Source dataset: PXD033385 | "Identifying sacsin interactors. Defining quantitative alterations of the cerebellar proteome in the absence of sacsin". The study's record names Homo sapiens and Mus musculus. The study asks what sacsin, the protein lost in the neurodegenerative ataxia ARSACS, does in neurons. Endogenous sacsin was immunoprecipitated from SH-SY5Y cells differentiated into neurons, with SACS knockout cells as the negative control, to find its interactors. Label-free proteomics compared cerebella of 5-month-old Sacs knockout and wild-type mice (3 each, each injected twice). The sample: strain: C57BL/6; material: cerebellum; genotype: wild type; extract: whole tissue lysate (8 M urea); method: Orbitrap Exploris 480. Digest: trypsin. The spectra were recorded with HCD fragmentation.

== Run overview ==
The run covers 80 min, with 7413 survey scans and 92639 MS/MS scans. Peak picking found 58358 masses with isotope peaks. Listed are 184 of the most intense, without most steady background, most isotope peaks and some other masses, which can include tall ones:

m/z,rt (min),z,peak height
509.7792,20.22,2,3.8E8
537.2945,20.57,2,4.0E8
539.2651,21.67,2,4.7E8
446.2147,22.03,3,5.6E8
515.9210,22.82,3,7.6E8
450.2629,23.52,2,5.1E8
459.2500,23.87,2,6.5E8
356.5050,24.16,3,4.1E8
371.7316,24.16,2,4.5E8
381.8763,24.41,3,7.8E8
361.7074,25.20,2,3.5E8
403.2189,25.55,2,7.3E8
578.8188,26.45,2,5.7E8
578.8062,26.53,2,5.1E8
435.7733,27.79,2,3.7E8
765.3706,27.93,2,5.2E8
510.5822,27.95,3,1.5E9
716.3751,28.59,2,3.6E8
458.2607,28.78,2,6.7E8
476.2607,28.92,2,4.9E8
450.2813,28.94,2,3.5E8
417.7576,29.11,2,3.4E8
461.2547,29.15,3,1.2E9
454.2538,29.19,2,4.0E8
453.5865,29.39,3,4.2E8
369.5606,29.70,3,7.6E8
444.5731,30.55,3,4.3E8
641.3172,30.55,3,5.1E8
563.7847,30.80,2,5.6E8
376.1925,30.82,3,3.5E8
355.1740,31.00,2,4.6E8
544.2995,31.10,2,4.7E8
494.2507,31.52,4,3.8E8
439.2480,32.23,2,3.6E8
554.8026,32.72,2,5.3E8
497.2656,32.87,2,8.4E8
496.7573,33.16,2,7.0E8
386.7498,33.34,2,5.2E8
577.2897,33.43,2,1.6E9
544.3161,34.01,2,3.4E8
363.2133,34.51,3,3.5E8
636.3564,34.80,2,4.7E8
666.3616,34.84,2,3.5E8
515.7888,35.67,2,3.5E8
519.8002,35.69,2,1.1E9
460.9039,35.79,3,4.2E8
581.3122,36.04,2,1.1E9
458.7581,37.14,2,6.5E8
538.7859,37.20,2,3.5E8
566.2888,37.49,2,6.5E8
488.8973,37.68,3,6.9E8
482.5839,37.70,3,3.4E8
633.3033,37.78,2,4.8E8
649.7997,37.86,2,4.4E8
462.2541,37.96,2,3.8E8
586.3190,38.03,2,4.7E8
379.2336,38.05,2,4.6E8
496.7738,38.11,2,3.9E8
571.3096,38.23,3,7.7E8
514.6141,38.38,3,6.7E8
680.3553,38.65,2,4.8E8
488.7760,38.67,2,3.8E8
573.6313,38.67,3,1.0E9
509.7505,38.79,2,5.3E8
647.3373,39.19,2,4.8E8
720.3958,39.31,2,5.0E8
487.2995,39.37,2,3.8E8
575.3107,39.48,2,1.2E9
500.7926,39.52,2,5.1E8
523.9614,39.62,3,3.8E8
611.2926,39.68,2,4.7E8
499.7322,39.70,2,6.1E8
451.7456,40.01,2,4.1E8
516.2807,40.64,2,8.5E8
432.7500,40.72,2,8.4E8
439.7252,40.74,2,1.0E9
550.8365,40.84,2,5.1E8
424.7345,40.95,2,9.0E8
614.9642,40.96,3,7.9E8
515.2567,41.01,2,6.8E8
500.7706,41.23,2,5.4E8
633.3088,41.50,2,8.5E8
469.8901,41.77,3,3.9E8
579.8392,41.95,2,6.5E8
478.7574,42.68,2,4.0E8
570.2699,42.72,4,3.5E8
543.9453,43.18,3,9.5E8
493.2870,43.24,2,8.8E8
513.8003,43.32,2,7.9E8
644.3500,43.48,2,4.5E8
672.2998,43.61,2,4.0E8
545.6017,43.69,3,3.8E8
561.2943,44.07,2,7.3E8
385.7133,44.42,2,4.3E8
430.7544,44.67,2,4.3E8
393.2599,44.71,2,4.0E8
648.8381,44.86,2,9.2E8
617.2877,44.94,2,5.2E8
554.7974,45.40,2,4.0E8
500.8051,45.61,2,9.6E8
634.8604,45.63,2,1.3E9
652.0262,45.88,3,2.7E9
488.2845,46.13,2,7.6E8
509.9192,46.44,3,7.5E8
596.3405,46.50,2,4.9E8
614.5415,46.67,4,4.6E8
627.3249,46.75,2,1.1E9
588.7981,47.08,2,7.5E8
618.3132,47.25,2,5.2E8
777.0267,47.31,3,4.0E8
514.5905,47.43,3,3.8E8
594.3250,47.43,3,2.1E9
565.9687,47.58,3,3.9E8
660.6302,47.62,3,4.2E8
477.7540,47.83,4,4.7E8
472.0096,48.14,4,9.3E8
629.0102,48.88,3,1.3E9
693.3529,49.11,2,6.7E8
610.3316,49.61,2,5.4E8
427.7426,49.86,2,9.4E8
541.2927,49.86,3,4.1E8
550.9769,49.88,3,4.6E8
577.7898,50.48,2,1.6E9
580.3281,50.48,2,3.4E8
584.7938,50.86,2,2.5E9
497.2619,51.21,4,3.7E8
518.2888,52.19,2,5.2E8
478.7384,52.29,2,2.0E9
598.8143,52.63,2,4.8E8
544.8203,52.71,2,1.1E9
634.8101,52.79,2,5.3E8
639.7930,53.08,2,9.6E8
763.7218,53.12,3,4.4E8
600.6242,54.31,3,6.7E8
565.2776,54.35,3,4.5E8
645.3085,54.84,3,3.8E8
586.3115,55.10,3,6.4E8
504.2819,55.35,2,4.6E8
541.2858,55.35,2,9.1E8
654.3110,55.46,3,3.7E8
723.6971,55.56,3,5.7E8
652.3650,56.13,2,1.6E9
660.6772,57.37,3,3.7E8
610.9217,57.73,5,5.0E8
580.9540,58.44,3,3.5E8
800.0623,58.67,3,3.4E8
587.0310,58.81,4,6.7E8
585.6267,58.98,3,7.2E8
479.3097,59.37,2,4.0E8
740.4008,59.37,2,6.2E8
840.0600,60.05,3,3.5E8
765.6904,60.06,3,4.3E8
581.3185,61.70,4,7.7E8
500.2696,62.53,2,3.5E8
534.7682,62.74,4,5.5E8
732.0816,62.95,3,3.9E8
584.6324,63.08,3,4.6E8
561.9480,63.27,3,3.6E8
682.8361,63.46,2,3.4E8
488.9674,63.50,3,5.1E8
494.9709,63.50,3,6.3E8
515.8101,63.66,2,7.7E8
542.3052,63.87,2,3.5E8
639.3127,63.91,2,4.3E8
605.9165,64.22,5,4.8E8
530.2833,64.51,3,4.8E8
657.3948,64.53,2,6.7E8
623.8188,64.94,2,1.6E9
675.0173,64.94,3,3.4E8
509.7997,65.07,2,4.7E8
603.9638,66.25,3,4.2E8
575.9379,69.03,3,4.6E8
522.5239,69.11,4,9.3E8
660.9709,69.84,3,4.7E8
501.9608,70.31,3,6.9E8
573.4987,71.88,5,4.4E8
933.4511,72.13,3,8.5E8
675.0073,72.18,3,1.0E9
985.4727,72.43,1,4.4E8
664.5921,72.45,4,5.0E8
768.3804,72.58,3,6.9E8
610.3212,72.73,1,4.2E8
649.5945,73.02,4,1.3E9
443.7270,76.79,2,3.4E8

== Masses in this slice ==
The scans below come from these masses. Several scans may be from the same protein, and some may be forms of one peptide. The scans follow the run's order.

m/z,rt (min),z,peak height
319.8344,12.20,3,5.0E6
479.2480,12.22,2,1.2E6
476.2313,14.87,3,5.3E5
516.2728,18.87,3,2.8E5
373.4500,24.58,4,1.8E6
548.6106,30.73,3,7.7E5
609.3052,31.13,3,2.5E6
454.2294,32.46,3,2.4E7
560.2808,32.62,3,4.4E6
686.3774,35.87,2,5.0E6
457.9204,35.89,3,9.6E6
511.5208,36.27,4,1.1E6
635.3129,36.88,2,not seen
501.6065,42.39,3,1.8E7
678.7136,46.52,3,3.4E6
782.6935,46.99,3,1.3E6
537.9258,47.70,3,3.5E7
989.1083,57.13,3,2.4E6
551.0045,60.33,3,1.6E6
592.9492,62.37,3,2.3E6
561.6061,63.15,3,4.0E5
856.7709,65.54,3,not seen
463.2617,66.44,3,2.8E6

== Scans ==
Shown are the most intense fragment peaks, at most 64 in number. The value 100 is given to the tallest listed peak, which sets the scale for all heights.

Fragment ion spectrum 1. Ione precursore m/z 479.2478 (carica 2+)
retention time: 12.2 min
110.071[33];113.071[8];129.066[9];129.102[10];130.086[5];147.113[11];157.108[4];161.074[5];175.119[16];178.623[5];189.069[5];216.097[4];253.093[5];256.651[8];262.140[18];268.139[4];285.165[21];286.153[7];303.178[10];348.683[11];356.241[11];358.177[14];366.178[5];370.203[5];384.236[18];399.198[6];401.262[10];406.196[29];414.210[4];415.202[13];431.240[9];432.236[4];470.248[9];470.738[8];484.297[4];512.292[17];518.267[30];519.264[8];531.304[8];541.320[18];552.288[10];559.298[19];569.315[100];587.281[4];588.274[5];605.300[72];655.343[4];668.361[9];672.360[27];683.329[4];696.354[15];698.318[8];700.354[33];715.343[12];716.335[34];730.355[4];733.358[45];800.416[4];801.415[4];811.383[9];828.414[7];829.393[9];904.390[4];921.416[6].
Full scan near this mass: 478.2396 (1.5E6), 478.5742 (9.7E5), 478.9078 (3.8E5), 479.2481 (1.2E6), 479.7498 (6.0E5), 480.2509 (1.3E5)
What each peak is: y1 +K (147.113), y2 +D (262.140), y3 +H (399.198), y6 +PSF (730.355), b5 (559.298), b6 +H (696.354), b6++ (348.683), b7 +D (811.383), b7++ (406.196), y1-H2O (129.102), y1-NH3 (130.086), a5 (531.304), a6 (668.361), precursor-H2O++ (470.248), precursor-NH3++ (470.738), imm H (110.071)
Call: RAPSFHDK
How sure: probable, 90%
Protein: Cytochrome c oxidase subunit 7B, mitochondrial (Cox7b, P56393)

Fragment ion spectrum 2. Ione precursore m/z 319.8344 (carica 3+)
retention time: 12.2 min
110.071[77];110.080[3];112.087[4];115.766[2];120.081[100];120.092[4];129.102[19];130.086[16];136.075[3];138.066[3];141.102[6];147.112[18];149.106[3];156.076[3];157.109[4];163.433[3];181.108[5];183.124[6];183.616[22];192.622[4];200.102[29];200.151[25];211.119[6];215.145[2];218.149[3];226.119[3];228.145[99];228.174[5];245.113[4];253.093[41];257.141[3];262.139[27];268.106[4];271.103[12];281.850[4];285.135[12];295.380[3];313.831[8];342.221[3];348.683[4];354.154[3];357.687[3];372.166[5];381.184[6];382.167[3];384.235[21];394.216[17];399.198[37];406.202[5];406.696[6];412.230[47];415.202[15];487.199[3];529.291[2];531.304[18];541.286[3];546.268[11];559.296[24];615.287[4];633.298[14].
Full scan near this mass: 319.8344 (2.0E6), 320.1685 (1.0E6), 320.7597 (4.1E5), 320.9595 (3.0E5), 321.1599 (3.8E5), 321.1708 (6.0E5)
The same neutral mass as scan 1, in a different charge state and at about the same time. Recurring here: scan 1's b5, b6++, y1, y2 and y3.
What each peak is: y1 +K (147.112), y2 +D (262.139), y3 +H (399.198), y3++ (200.102), y4 +F (546.268), y5 +S (633.298), b2 +RA (228.145), b4 +PS (412.230), b5 +F (559.296), b6++ +H (348.683), y1-H2O (129.102), y1-NH3 (130.086), y2-NH3 (245.113), y3-H2O (381.184), y5-H2O (615.287), b2-NH3 (211.119), b4-H2O (394.216), b5-H2O (541.286), a2 (200.151), a4 (384.235), a5 (531.304), precursor-H2O+++ (313.831), int HD (253.093), int FH-CO (257.141), int FH (285.135), int SFH-H2O (354.154), int SFH (372.166), imm H (110.071), imm R-NH3 (112.087), imm F (120.081)
Call: RAPSFHDK
How sure: secure, 99%
Protein: Cytochrome c oxidase subunit 7B, mitochondrial (Cox7b, P56393)

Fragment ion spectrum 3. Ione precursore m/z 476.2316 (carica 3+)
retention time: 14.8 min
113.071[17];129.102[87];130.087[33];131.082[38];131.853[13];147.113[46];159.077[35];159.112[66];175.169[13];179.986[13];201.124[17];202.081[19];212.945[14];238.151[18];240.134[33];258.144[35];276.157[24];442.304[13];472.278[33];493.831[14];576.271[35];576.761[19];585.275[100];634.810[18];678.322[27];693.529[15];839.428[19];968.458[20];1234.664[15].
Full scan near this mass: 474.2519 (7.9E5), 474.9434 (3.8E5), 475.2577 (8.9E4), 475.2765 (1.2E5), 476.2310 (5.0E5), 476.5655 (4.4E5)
What each peak is: y1 +K (147.113), y2 +E (276.157), y4 +PV (472.278), y7 +EHT (839.428), y8 +E (968.458), y10++ +SN (585.275), y11++ +V (634.810), y12++ +S (678.322), b2 +AS (159.077), b3 +V (258.144), b11++ (576.271), y1-H2O (129.102), y1-NH3 (130.087), y10-NH3++ (576.761), b3-H2O (240.134), a2 (131.082), int SN (202.081)
Call: ASVSNEEHTPVEK
How sure: secure, 99%
Protein: Chimaerin (Chn2, Q3V2R3)

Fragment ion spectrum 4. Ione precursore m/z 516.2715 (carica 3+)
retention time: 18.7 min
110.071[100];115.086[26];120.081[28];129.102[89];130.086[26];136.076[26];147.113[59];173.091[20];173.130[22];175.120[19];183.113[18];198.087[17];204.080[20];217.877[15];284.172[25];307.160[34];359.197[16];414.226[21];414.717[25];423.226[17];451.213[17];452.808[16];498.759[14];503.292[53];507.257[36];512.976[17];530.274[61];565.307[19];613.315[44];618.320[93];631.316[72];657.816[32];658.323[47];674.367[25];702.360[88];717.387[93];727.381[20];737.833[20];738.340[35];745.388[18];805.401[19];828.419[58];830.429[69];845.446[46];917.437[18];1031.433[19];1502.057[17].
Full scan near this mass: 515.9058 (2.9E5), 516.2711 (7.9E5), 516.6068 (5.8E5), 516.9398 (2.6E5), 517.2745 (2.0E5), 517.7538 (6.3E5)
What each peak is: y1 +K (147.113), y4 +ERA (503.292), y5 +D (618.320), y6 +V (717.387), y6++ (359.197), y7 +Q (845.446), y7++ (423.226), b4 (530.274), b5 +T (631.316), b6 +A (702.360), y1-H2O (129.102), y1-NH3 (130.086), y7-NH3 (828.419), y7-H2O++ (414.226), y7-NH3++ (414.717), b5-H2O (613.315), b5-H2O++ (307.160), a6 (674.367), int TA (173.091)
Call: RMIETAQVDERAK
How sure: secure, 99%
Protein: Ras-related protein Rab-21 (Rab21, P35282)

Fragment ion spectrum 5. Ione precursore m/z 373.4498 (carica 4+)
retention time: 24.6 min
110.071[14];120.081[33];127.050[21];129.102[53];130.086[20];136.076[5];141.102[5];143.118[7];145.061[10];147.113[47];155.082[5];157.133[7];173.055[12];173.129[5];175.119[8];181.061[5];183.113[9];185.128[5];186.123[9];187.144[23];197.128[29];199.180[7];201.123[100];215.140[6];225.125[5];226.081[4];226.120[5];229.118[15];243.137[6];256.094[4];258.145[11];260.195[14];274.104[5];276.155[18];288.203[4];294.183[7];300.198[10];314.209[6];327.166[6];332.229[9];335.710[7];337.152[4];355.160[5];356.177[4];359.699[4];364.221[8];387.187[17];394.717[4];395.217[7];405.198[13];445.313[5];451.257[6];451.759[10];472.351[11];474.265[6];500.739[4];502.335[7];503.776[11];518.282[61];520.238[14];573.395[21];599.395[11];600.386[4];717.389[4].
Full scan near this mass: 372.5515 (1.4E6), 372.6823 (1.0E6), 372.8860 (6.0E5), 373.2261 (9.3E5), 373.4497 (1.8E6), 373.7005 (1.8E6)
What each peak is: y1 +K (147.113), y3 +GK (332.229), y4 +L (445.313), y5 +G (502.335), y6++ +P (300.198), y1-H2O (129.102), y1-NH3 (130.086), b2-NH3 (226.081), imm F (120.081)
Call: QNMENKFPGLGKK
How sure: probable, 90%
Protein: Inositol polyphosphate 1-phosphatase (Inpp1, P49442)

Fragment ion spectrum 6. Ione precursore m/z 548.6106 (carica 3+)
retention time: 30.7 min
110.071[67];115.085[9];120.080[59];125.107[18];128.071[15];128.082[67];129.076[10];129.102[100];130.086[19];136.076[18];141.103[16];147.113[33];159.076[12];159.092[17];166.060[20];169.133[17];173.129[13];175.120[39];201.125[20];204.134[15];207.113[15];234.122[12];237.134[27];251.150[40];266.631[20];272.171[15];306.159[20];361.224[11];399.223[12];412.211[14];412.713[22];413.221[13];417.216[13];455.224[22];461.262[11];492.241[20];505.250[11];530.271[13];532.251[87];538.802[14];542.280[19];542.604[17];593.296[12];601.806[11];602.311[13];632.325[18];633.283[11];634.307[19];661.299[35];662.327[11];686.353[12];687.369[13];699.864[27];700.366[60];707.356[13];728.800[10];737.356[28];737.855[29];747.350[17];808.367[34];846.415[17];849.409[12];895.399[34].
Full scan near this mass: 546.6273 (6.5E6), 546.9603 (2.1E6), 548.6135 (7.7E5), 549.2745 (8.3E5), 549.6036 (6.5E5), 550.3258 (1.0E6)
What each peak is: y1 +R (175.120), y2 +M (306.159), y4 +PE (532.251), y4++ (266.631), y5 +E (661.299), y6 +F (808.367), y7 +S (895.399), b2 +VH (237.134), precursor-H2O+++ (542.604), imm H (110.071), imm F (120.080)
Call: VHKPSSLSFEPEMR
How sure: secure, 99%
Protein: WD repeat and FYVE domain-containing protein 3 (Wdfy3, Q6VNB8)

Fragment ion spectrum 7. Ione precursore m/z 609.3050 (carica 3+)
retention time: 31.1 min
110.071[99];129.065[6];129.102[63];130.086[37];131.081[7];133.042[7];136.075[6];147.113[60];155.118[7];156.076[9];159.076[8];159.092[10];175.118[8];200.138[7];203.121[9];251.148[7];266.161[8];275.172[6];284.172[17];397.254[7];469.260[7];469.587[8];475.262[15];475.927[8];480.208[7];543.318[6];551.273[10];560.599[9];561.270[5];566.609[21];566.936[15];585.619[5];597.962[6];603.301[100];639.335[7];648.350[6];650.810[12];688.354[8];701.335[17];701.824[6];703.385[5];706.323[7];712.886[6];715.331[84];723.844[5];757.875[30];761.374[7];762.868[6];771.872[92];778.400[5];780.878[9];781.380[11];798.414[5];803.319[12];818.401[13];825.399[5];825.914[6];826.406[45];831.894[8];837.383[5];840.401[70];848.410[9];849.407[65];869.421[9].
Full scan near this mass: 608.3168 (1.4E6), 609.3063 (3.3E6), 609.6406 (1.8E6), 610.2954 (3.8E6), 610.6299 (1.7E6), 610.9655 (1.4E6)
What each peak is: y1 +K (147.113), y2 +H (284.172), y3 +L (397.254), b2 +AS (159.076), b7 (803.319), b8++ +R (480.208), b11++ +VLE (650.810), b12++ +E (715.331), b13++ +L (771.872), b14++ +H (840.401), y1-H2O (129.102), y1-NH3 (130.086), y2-H2O (266.161), y11-H2O++ (703.385), y13-NH3++ (825.914), y14-NH3++ (869.421), b12-H2O++ (706.323), b13-H2O++ (762.868), b14-NH3++ (831.894), a2 (131.081), precursor-H2O+++ (603.301), int LH (251.148), imm H (110.071)
Call: ASEDERDRVLEELHK
How sure: secure, 98%
Protein: Tropomyosin 1, alpha (Tpm1, F8WID5)

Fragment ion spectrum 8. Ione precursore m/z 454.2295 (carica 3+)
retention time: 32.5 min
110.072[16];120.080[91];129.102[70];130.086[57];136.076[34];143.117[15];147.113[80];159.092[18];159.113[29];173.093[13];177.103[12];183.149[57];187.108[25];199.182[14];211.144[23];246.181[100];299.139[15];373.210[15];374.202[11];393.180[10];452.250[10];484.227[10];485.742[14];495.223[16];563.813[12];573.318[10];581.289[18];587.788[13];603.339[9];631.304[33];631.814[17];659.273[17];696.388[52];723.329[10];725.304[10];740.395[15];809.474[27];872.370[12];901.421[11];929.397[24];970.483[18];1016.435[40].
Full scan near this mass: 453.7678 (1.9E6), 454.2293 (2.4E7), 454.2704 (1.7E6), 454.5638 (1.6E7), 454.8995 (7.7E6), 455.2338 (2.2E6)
What each peak is: y1 +K (147.113), y2 +V (246.181), y5 +IED (603.339), y6 +H (740.395), y8 +TE (970.483), y8++ (485.742), y10++ +GF (587.788), y11++ +S (631.304), b2 +VS (187.108), y1-H2O (129.102), y1-NH3 (130.086), a2 (159.113), int HIED (495.223), imm H (110.072), imm F (120.080)
Call: VSGFTEHIEDVK
How sure: secure, 99%
Protein: Chimaerin (Chn2, Q3V2R3)

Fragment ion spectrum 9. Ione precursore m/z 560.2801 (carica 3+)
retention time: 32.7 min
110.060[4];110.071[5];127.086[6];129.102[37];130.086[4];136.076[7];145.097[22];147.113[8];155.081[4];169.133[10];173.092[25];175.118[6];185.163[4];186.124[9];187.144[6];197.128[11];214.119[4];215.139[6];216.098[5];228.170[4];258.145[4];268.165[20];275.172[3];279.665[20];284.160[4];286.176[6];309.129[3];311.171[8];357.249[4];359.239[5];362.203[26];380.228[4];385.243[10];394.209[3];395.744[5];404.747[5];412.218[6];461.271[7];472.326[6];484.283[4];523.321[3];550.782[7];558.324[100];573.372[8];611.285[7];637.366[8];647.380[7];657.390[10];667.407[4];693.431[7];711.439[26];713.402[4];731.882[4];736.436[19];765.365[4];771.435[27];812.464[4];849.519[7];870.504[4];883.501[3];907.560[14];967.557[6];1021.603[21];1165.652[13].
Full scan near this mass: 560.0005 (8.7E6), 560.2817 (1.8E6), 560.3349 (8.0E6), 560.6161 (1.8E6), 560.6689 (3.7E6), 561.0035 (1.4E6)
What each peak is: y1 +R (175.118), y3 +AL (359.239), y4 +L (472.326), y5 +T (573.372), y6 +Y (736.436), y12++ (731.882), b5-H2O (611.285), b7-H2O (765.365), imm Y (136.076)
Call: ESQRQPGC(cam)YTLALR
How sure: probable, 90%
Protein: Chimaerin (Chn2, Q3V2R3)
Apparently also in the isolation window: ATLVKPTPVNVPVSQK, charge 3, m/z 560.00; its peaks: y1 (147.113), b2 (173.092), y2 (275.172), b3 (286.176), y3 (362.203), b4 (385.243), y4 (461.271), y5 (558.324), y6 (657.390), b7 (711.439), y7 (771.435), y8 (870.504), b9 (907.560), y9 (967.557), b10 (1021.603), y11 (1165.652)

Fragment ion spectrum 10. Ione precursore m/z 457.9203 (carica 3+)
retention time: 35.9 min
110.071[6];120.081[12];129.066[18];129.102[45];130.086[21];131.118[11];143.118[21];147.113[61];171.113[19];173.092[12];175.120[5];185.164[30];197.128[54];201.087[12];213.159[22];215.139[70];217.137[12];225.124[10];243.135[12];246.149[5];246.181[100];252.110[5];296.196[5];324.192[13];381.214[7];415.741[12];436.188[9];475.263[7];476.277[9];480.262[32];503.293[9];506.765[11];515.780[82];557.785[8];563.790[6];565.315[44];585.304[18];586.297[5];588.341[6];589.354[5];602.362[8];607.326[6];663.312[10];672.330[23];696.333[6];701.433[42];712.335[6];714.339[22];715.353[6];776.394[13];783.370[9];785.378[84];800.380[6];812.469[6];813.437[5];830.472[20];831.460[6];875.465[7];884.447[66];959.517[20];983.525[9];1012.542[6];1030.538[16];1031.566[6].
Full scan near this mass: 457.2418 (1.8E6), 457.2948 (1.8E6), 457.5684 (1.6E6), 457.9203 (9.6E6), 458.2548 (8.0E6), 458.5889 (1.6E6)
What each peak is: y1 +K (147.113), y2 +V (246.181), y7 (830.472), y7++ (415.741), y8 +E (959.517), y8++ (480.262), y9++ +A (515.780), y10++ +V (565.315), b2 +EI (243.135), b10++ (563.790), y1-H2O (129.102), y1-NH3 (130.086), y7-H2O (812.469), y9-H2O (1012.542), b2-H2O (225.124), b3-H2O (324.192), a2 (215.139), int VA-CO (143.118), int VA (171.113), int AE-CO (173.092), int IV-CO (185.164), int AE (201.087), int IV (213.159)
Call: EIVAEAERLDVK
How sure: secure, 98%
Protein: Eukaryotic translation initiation factor 5 (Eif5, P59325)

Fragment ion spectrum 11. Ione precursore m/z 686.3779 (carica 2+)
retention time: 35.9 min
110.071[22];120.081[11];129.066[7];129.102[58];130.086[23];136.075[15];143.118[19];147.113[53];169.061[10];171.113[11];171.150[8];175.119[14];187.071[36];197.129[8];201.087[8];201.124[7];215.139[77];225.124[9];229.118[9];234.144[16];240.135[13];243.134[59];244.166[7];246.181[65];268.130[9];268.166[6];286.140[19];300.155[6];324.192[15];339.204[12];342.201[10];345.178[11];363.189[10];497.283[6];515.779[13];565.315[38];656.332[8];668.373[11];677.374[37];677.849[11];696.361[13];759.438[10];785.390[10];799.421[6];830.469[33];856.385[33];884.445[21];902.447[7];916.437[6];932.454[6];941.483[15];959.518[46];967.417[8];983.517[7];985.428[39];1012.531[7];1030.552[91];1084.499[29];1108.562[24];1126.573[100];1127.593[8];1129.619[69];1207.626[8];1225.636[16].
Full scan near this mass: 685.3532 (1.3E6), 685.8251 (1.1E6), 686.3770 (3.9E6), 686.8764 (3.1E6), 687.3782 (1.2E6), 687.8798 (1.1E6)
The same neutral mass as scan 10, at another charge and at about the same time. Shared peaks include scan 10's b2, y1, y2, y7, y8, y9++ and y10++.
What each peak is: y1 +K (147.113), y2 +V (246.181), y6 (759.438), y7 +A (830.469), y8 +E (959.518), y9 +A (1030.552), y9++ (515.779), y10 +V (1129.619), y10++ (565.315), b2 +EI (243.134), b3 +V (342.201), b10 (1126.573), b11 +V (1225.636), y1-H2O (129.102), y1-NH3 (130.086), y9-H2O (1012.531), b2-H2O (225.124), b3-H2O (324.192), b10-H2O (1108.562), b11-H2O (1207.626), a2 (215.139), precursor-H2O++ (677.374), int VA-CO (143.118), int VA (171.113), int AE (201.087), int LD-CO (201.124), int LD (229.118), int VAE (300.155)
Call: EIVAEAERLDVK
How sure: secure, 99%
Protein: Eukaryotic translation initiation factor 5 (Eif5, P59325)

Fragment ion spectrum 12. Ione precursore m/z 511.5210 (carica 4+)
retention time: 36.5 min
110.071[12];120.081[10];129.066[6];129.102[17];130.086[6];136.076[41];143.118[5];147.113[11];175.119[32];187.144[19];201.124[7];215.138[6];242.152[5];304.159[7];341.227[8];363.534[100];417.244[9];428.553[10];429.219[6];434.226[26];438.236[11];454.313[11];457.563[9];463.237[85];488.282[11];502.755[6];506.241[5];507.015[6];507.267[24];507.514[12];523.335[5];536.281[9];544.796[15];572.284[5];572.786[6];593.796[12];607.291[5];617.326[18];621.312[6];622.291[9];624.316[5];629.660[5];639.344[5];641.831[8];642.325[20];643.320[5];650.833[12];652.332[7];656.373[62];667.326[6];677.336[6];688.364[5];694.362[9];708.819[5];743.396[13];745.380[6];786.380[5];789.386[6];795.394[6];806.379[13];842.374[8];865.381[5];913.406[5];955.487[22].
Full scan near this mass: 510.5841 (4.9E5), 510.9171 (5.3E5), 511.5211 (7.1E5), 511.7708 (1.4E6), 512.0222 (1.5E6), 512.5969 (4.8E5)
What each peak is: y1 +R (175.119), y7++ (438.236), y9++ +GR (544.796), y9+++ (363.534), y11++ +PD (650.833), y11+++ (434.226), y12++ +S (694.362), y12+++ (463.237), y14++ +SD (795.394), y17+++ +LAL (629.660), b3 +RLA (341.227), b4 +L (454.313), b6 +SD (656.373), b7 +S (743.396), b9 +PD (955.487), y9-NH3++ (536.281), y10-NH3++ (593.796), y11-H2O++ (641.831), y11-NH3++ (642.325), y14-H2O++ (786.380), b5-H2O (523.335), b6-NH3 (639.344), precursor-H2O++++ (507.015), precursor-NH3++++ (507.267), int LS (201.124), imm F (120.081), precursor-NH3++++ iso1 (507.514)
Call: RLALSDSPDGRPGGFWRR
How sure: probable, 90%
Protein: Isoform 2 of Voltage-gated potassium channel KCNC1 (Kcnc1, P15388-3) (or a close relative)

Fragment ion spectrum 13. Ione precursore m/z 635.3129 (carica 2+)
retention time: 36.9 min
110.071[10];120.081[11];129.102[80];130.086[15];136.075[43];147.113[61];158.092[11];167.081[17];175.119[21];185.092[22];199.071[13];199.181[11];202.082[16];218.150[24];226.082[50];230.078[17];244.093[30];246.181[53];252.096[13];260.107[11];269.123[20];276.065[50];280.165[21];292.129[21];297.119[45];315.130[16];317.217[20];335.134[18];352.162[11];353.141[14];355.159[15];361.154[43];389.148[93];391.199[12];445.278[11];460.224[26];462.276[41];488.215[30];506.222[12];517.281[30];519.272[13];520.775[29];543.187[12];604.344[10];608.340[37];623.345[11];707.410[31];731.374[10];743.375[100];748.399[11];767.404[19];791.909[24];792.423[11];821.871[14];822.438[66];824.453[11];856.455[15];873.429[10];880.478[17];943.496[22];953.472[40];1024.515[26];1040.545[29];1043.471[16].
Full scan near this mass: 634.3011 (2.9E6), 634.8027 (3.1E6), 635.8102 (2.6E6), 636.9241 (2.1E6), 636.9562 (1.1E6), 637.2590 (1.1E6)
What each peak is: y1 +K (147.113), y2 +V (246.181), y5 +PAC (517.281), y7 +PE (743.375), y8 +L (856.455), y9 +S (943.496), y10 +P (1040.545), y10++ (520.775), b2 +ND (230.078), y1-H2O (129.102), y1-NH3 (130.086), a2 (202.082)
Call: NDPSLPEPACVK
How sure: secure, 99%
Protein: Asparagine--tRNA ligase, cytoplasmic (Nars1, Q8BP47)

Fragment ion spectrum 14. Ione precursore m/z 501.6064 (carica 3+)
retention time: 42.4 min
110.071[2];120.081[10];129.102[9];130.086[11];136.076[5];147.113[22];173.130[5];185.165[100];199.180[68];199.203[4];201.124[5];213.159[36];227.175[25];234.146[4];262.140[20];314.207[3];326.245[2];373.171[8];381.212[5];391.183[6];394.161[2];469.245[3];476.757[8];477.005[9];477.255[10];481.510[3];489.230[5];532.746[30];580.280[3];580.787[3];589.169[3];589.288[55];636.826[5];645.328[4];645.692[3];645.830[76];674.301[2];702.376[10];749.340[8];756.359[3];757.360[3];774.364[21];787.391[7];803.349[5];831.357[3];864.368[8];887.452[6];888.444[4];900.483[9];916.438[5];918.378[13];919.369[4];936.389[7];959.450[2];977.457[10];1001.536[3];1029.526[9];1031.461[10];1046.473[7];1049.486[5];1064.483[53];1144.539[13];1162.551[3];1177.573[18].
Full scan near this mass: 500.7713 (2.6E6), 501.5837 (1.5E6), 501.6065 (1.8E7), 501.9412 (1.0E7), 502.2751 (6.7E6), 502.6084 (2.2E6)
What each peak is: y1 +K (147.113), y2 +D (262.140), y3 +E (391.183), y6 +RSD (749.340), y7 +D (864.368), y8 +L (977.457), y8++ (489.230), y9 +S (1064.483), y9++ (532.746), y10 +L (1177.573), y10++ (589.288), y11++ +I (645.830), y12++ +I (702.376), b2 +VI (213.159), b3 +I (326.245), y1-H2O (129.102), y1-NH3 (130.086), y3-H2O (373.171), y8-H2O (959.450), y9-H2O (1046.473), y10-H2O++ (580.280), y11-H2O++ (636.826), a2 (185.165), int LS-CO (173.130), int II-CO (199.180), int LS (201.124), int II (227.175), int ILS (314.207), y10-H2O++ iso1 (580.787)
Call: VIILSLDRSDEDK
How sure: secure, 99%
Protein: Eukaryotic translation initiation factor 4 gamma 2 (Eif4g2, Q62448)

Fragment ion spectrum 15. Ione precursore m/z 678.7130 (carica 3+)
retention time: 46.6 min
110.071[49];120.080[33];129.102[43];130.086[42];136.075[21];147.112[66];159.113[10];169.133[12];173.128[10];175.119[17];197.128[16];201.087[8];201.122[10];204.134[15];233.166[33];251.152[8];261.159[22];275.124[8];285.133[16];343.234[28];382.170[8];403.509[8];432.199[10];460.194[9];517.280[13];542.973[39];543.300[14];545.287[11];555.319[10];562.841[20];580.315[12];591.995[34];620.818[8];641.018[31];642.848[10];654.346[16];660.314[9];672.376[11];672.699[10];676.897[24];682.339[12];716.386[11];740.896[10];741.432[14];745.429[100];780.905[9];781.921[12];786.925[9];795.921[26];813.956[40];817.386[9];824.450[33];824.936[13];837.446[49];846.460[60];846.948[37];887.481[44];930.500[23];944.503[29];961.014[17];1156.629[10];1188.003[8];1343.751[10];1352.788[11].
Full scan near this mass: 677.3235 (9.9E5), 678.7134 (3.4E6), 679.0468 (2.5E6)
What each peak is: y1 +K (147.112), y3 +PV (343.234), y10++ (562.841), y12 +LD (1352.788), y12++ (676.897), y13++ +H (745.429), y14++ +H (813.956), y14+++ (542.973), y15++ +F (887.481), y15+++ (591.995), y16++ +F (961.014), y16+++ (641.018), b2 +IF (261.159), b4 +FH (545.287), b5 +H (682.339), b13++ (795.921), b14++ +T (846.460), b16++ +PV (944.503), y1-H2O (129.102), y1-NH3 (130.086), b13-H2O++ (786.925), b14-H2O++ (837.446), a2 (233.166), a5 (654.346), precursor-H2O+++ (672.699), int PV-CO (169.133), int SL-CO (173.128), int PV (197.128), int SL (201.122), int HL (251.152), int HH (275.124), int FH (285.133), int FFH (432.199), imm H (110.071), imm F (120.080)
Call: IFFHHLDNLRPSLTPVK
How sure: secure, 99%
Protein: WD repeat and FYVE domain-containing protein 3 (Wdfy3, Q6VNB8)

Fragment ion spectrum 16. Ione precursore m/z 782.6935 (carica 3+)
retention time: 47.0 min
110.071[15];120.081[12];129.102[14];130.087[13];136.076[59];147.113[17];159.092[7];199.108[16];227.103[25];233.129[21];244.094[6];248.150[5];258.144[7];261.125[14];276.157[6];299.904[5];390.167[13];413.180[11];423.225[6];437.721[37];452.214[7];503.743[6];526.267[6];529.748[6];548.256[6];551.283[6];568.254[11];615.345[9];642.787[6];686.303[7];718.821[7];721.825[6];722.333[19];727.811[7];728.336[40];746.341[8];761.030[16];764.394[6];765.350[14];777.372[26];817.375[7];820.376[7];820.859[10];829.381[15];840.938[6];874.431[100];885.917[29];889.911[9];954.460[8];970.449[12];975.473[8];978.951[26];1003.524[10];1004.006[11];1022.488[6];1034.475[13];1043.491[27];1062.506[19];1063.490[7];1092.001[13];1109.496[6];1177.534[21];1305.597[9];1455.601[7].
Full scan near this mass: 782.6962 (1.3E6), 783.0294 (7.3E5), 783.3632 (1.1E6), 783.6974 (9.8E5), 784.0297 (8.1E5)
What each peak is: y1 +K (147.113), y2 +E (276.157), y3 +F (423.225), y4 +Q (551.283), y6 +PE (777.372), y7 +P (874.431), y7++ (437.721), y8 +T (975.473), y9 +S (1062.506), y10 +D (1177.534), y11 +Q (1305.597), y12++ +H (721.825), y13++ +S (765.350), y14++ +Q (829.381), y15++ +L (885.917), y16++ +W (978.951), y17++ +E (1043.491), y18++ +P (1092.001), y18+++ (728.336), b2 +YP (261.125), b3 +E (390.167), b6 +WLQ (817.375), b10++ (642.787), b11++ +S (686.303), y1-H2O (129.102), y1-NH3 (130.087), y2-H2O (258.144), y14-H2O++ (820.376), y14-NH3++ (820.859), y16-NH3++ (970.449), y17-H2O++ (1034.475), b12-NH3 (1455.601), b12-H2O++ (727.811), a2 (233.129), int TP (199.108), int PE (227.103), int QD (244.094), int PEW (413.180), int PPEQ (452.214), int PEWL (526.267), imm H (110.071), imm F (120.081), imm Y (136.076), imm W (159.092)
Call: YPEWLQSHQDSTPPEQFEK
How sure: secure, 99%
Protein: Peroxisomal biogenesis factor 19 (Pex19, Q8VCI5)

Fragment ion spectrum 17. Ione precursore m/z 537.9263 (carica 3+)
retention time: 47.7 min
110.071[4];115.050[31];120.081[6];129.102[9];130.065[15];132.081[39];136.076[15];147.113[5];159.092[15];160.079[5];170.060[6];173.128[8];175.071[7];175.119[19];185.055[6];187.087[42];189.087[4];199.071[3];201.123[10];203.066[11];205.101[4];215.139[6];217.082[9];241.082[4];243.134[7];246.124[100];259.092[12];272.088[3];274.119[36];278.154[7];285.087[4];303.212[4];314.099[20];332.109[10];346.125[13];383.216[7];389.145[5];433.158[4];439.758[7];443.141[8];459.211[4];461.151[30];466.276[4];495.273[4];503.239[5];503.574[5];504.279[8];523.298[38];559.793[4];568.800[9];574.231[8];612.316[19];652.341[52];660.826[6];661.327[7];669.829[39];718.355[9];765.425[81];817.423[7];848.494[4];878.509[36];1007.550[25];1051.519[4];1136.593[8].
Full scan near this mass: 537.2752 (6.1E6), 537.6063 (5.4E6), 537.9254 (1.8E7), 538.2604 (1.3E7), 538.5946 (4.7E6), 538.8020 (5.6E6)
What each peak is: y1 +R (175.119), y2 +K (303.212), y3 +Y (466.276), y4 +G (523.298), y5 +E (652.341), y6 +L (765.425), y6++ (383.216), y7 +I (878.509), y7++ (439.758), y8 +E (1007.550), y8++ (504.279), y9 +E (1136.593), y9++ (568.800), y10++ +S (612.316), y11++ +D (669.829), b2 +SW (274.119), b3 +D (389.145), y8-H2O++ (495.273), y9-H2O++ (559.793), y11-H2O++ (660.826), a2 (246.124), int DS-CO (175.071), int DS-H2O (185.055), int SE-CO (189.087), int SE-H2O (199.071), int DS (203.066), int EI-CO (215.139), int SE (217.082), int EE-H2O (241.082), int EI (243.134), int EE (259.092), int DSE-H2O (314.099), int DSE (332.109), int SEE (346.125), int SEEI (459.211), int DSEE (461.151), imm Y (136.076), imm W (159.092)
Call: SWDSEEILEGYKR
How sure: secure, 99%
Protein: Asparagine--tRNA ligase, cytoplasmic (Nars1, Q8BP47)
Apparently also in the isolation window: MTVVQAYVGDVHYK, charge 3, m/z 537.27; its peaks: y1 (147.113), y5 (661.327), y6 (718.355), y7 (817.423), y9 (1051.519)

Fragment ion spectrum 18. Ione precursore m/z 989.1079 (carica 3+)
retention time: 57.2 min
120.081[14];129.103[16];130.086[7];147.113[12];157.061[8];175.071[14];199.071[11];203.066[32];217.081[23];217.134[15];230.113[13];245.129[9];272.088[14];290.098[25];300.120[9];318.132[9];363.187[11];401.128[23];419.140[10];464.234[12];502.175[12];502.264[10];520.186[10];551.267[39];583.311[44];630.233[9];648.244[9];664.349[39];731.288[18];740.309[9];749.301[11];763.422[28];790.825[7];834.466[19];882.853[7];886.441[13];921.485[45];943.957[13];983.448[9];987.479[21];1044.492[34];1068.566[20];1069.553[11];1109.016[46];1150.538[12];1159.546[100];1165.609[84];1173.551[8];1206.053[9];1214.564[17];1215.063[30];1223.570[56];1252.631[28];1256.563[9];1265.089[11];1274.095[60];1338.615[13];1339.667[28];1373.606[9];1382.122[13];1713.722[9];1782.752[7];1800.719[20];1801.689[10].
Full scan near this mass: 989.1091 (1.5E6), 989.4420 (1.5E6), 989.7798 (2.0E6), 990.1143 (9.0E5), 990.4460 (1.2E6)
What each peak is: y1 +K (147.113), y3 +SE (363.187), y4 +T (464.234), y5 +S (551.267), y6 +I (664.349), y7 +V (763.422), y8 +A (834.466), y9 +S (921.485), y10 +F (1068.566), y11 +P (1165.609), y11++ (583.311), y12 +S (1252.631), y13 +S (1339.667), y16++ +REF (886.441), y17++ +D (943.957), y18++ +S (987.479), y19++ +N (1044.492), y20++ +E (1109.016), y21++ +T (1159.546), y22++ +Q (1223.570), y23++ +T (1274.095), y24++ +E (1338.615), y25++ +S (1382.122), b2 +SD (203.066), b3 +S (290.098), b4 +E (419.140), b5 +T (520.186), b6 +Q (648.244), b7 +T (749.301), b13++ (740.309), b16 +FSS (1800.719), y1-H2O (129.103), y1-NH3 (130.086), y21-H2O++ (1150.538), y22-H2O++ (1214.564), y22-NH3++ (1215.063), y23-H2O++ (1265.089), y25-NH3++ (1373.606), b3-H2O (272.088), b4-H2O (401.128), b5-H2O (502.175), b6-H2O (630.233), b7-H2O (731.288), a2 (175.071), precursor-NH3+++ (983.448), int SE-H2O (199.071), int SE (217.081), int PF-CO (217.134), int TQ (230.113), int PF (245.129), int PFSAV (502.264), imm F (120.081)
Call: SDSETQTENSDREFSSPFSAVISTSEK
How sure: secure, 99%
Protein: Inositol polyphosphate 1-phosphatase (Inpp1, P49442)

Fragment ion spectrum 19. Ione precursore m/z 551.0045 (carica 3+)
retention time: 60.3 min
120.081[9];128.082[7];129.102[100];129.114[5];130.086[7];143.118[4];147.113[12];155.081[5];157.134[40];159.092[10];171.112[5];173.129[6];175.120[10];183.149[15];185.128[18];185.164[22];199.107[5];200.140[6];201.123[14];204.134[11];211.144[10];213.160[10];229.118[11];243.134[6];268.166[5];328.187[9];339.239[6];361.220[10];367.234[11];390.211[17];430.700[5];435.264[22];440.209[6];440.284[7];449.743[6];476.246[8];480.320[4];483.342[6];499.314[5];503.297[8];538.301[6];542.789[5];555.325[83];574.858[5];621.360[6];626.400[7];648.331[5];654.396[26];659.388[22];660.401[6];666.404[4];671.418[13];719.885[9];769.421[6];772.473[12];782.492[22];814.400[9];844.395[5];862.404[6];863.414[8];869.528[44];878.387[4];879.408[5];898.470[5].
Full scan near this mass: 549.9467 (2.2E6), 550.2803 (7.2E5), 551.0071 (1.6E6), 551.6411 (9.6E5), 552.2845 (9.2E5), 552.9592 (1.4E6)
What each peak is: y1 +K (147.113), y2 +G (204.134), y3 +W (390.211), y4 +I (503.297), y6 +GV (659.388), y7 +L (772.473), y8 +P (869.528), y8++ (435.264), y9++ +K (499.314), b5 (555.325), b6 +V (654.396), b7 +K (782.492), b11++ (574.858), y1-H2O (129.102), y1-NH3 (130.086), b5-NH3 (538.301), a1 (129.114), a6 (626.400), int PLG (268.166), int IDV (328.187), int KPL (339.239), int PLGV (367.234), int PLGVI (480.320), imm W (159.092)
Call: RGLIDVKPLGVIWGK
How sure: secure, 99%
Protein: Ubiquitin-like domain-containing CTD phosphatase 1 (Ublcp1, Q8BGR9)

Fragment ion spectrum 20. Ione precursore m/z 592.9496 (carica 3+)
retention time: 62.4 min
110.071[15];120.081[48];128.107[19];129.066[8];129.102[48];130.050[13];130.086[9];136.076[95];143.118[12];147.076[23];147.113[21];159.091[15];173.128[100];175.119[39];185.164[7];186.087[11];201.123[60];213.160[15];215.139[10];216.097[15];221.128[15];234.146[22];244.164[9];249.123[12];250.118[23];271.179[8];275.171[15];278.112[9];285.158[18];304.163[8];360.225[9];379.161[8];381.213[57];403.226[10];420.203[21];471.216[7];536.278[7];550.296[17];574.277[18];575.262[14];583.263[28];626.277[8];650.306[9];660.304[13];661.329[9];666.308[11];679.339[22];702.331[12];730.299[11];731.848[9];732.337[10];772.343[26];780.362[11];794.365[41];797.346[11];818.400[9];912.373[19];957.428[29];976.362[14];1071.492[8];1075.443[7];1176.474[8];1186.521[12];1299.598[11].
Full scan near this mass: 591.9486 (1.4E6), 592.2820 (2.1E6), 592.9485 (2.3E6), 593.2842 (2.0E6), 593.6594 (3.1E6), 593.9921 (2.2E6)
What each peak is: y1 +Q (147.076), y2 +K (275.171), y6 (772.343), y8 +WI (1071.492), y9 +D (1186.521), y10 +L (1299.598), y10++ (650.306), y11++ +Y (731.848), b2 +VT (201.123), y1-H2O (129.066), y1-NH3 (130.050), y12-NH3++ (780.362), b5-NH3 (574.277), a2 (173.128), int TNY (379.161), imm H (110.071), imm Y (136.076), imm W (159.091)
Call: VTNYLDWIHDNMKQ
How sure: secure, 99%
Protein: Tissue-type plasminogen activator (Plat, P11214)
Apparently also in the isolation window: TFVQENVYDEFVER, charge 3, m/z 592.28; its peaks: y1 (175.119), b2 (249.123), y2 (304.163), y3 (403.226), y4 (550.296), y5 (679.339), y6 (794.365), b7 (818.400), y7 (957.428)

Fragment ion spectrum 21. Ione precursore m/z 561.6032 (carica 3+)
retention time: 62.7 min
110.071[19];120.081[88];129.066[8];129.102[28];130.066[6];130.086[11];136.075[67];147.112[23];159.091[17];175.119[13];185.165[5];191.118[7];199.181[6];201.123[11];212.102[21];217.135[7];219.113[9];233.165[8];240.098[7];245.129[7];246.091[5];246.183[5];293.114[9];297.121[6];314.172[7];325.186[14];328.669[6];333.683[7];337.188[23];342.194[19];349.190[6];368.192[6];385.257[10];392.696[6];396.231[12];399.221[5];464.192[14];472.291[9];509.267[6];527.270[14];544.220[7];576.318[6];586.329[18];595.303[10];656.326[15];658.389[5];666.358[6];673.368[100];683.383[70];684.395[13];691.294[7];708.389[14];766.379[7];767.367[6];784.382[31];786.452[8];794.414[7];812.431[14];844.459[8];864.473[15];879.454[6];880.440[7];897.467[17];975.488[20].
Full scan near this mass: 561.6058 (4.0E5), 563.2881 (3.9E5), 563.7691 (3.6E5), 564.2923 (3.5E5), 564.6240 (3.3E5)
What each peak is: y1 +R (175.119), y3 +PI (385.257), y4 +S (472.291), y5 +N (586.329), y6 +P (683.383), y6++ (342.194), y7 +E (812.431), y8 +Y (975.488), b2 +FA (219.113), b4 +MN (464.192), y6-NH3 (666.358), y6-NH3++ (333.683), y7-H2O (794.414), b5-NH3 (544.220), b6-NH3 (691.294), a2 (191.118), int NP (212.102), int PF-CO (217.135), int PF (245.129), int MN (246.091), int YE (293.114), imm F (120.081), imm Y (136.075)
Call: FAMNPFYEPNSPIR
How sure: secure, 99%
Protein: Trafficking protein particle complex subunit 2 (Trappc2, Q9CQP2)
Apparently also in the isolation window: SPLTQEQLIPNLAMK, charge 3, m/z 561.64; its peaks: y1 (147.112), y3 (349.190), b4 (399.221), y5 (576.318), b6 (656.326), y6 (673.368), b7 (784.382), y7 (786.452), b8 (897.467)

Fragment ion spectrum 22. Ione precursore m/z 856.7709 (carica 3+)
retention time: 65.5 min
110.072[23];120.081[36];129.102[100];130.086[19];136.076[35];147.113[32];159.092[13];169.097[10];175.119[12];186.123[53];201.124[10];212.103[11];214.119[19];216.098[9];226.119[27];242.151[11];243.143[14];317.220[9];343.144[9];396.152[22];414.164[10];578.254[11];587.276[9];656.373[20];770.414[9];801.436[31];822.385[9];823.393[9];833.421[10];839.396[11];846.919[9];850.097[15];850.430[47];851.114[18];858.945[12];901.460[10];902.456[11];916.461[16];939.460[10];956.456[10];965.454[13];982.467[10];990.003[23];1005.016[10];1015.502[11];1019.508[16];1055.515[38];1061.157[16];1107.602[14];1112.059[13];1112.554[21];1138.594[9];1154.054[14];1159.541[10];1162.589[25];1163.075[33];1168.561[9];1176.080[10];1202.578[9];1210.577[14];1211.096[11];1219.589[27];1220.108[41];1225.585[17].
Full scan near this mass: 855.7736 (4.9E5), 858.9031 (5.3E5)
What each peak is: y1 +K (147.113), y3 +GL (317.220), y6 +PQN (656.373), y7 +N (770.414), y8 +M (901.460), y14++ (801.436), y15++ +D (858.945), y16++ +D (916.461), y17++ +F (990.003), y18++ +M (1055.515), y19++ +I (1112.059), y20++ +T (1162.589), y21++ +N (1219.589), b2 +KN (243.143), b8 (965.454), b14++ (833.421), b20++ (1154.054), b21++ +L (1210.577), y1-H2O (129.102), y1-NH3 (130.086), y21-NH3++ (1211.096), b2-NH3 (226.119), precursor-H2O+++ (850.097), precursor-NH3+++ (850.430), int NP (212.103), int NT (216.098), int MNP (343.144), imm F (120.081), y8 iso1 (902.456), y19++ iso1 (1112.554)
Call: KNTIMFDDIGRNFLMNPQNGLK at M+2
How sure: secure, 99%
Protein: Ubiquitin-like domain-containing CTD phosphatase 1 (Ublcp1, Q8BGR9)

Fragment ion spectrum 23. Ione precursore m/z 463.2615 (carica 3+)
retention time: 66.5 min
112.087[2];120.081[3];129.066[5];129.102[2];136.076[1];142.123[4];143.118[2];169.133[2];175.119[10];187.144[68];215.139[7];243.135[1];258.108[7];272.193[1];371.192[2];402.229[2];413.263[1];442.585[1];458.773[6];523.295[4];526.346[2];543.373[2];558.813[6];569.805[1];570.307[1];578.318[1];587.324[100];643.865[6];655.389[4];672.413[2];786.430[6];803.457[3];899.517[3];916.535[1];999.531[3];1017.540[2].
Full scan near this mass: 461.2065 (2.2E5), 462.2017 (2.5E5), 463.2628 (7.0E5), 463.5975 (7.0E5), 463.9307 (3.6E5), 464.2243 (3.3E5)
What each peak is: y1 +R (175.119), y4 +LVR (543.373), y4++ (272.193), y5 +E (672.413), y6 +M (803.457), y6++ (402.229), y7 +L (916.535), y7++ (458.773), y8++ +E (523.295), y9++ +A (558.813), y10++ +G (587.324), y11++ +I (643.865), b2 +TI (215.139), y3-NH3 (413.263), y4-NH3 (526.346), y5-NH3 (655.389), y6-NH3 (786.430), y7-NH3 (899.517), y10-H2O++ (578.318), a2 (187.144), int GA (129.066), int EL (243.135), int GAE (258.108), int IGAE (371.192), imm R-NH3 (112.087)
Call: TIGAELMELVRR
How sure: secure, 99%
Protein: NCK-interacting protein with SH3 domain (Nckipsd, Q9ESJ4)

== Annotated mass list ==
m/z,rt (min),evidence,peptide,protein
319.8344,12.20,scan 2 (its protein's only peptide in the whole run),RAPSFHDK,Cox7b (rests on one peptide)
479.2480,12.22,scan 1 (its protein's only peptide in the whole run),RAPSFHDK,Cox7b (rests on one peptide)
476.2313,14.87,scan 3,ASVSNEEHTPVEK,Chn2
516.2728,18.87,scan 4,RMIETAQVDERAK,Rab21
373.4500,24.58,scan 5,QNMENKFPGLGKK,Inpp1
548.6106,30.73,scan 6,VHKPSSLSFEPEMR,Wdfy3
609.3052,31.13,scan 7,ASEDERDRVLEELHK,Tpm1
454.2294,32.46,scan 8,VSGFTEHIEDVK,Chn2
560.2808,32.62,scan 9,ESQRQPGC(cam)YTLALR,Chn2
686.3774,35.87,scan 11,EIVAEAERLDVK,Eif5
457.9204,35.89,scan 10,EIVAEAERLDVK,Eif5
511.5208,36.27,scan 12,RLALSDSPDGRPGGFWRR,Kcnc1 (or a close relative)
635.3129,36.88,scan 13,NDPSLPEPACVK,Nars1
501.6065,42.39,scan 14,VIILSLDRSDEDK,Eif4g2
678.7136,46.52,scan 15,IFFHHLDNLRPSLTPVK,Wdfy3
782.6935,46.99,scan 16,YPEWLQSHQDSTPPEQFEK,Pex19
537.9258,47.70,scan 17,SWDSEEILEGYKR,Nars1
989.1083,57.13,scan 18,SDSETQTENSDREFSSPFSAVISTSEK,Inpp1
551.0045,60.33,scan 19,RGLIDVKPLGVIWGK,Ublcp1
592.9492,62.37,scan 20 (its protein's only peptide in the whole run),VTNYLDWIHDNMKQ,Plat (rests on one peptide)
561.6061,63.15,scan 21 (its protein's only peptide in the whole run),FAMNPFYEPNSPIR,Trappc2 (rests on one peptide)
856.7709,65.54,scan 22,KNTIMFDDIGRNFLMNPQNGLK at M+2,Ublcp1
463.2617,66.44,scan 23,TIGAELMELVRR,Nckipsd

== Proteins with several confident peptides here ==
- Scans 3, 8 and 9: 3 peptides of Chimaerin (Chn2, Q3V2R3). These scans cover residues 84-97, 180-192 and 314-325 of its 468 residues.
- Scans 5 and 18: 2 peptides of Inositol polyphosphate 1-phosphatase (Inpp1, P49442). These scans cover residues 63-75 and 240-266 of its 396 residues.
- Scans 6 and 15: 2 peptides of WD repeat and FYVE domain-containing protein 3 (Wdfy3, Q6VNB8). These scans cover residues 965-978 and 2982-2998 of its 3508 residues.
- Scans 13 and 17: 2 peptides of Asparagine--tRNA ligase, cytoplasmic (Nars1, Q8BP47). These scans cover residues 116-127 and 490-502 of its 559 residues.
- Scans 19 and 22: 2 peptides of Ubiquitin-like domain-containing CTD phosphatase 1 (Ublcp1, Q8BGR9). These scans cover residues 224-238 and 246-267 of its 318 residues.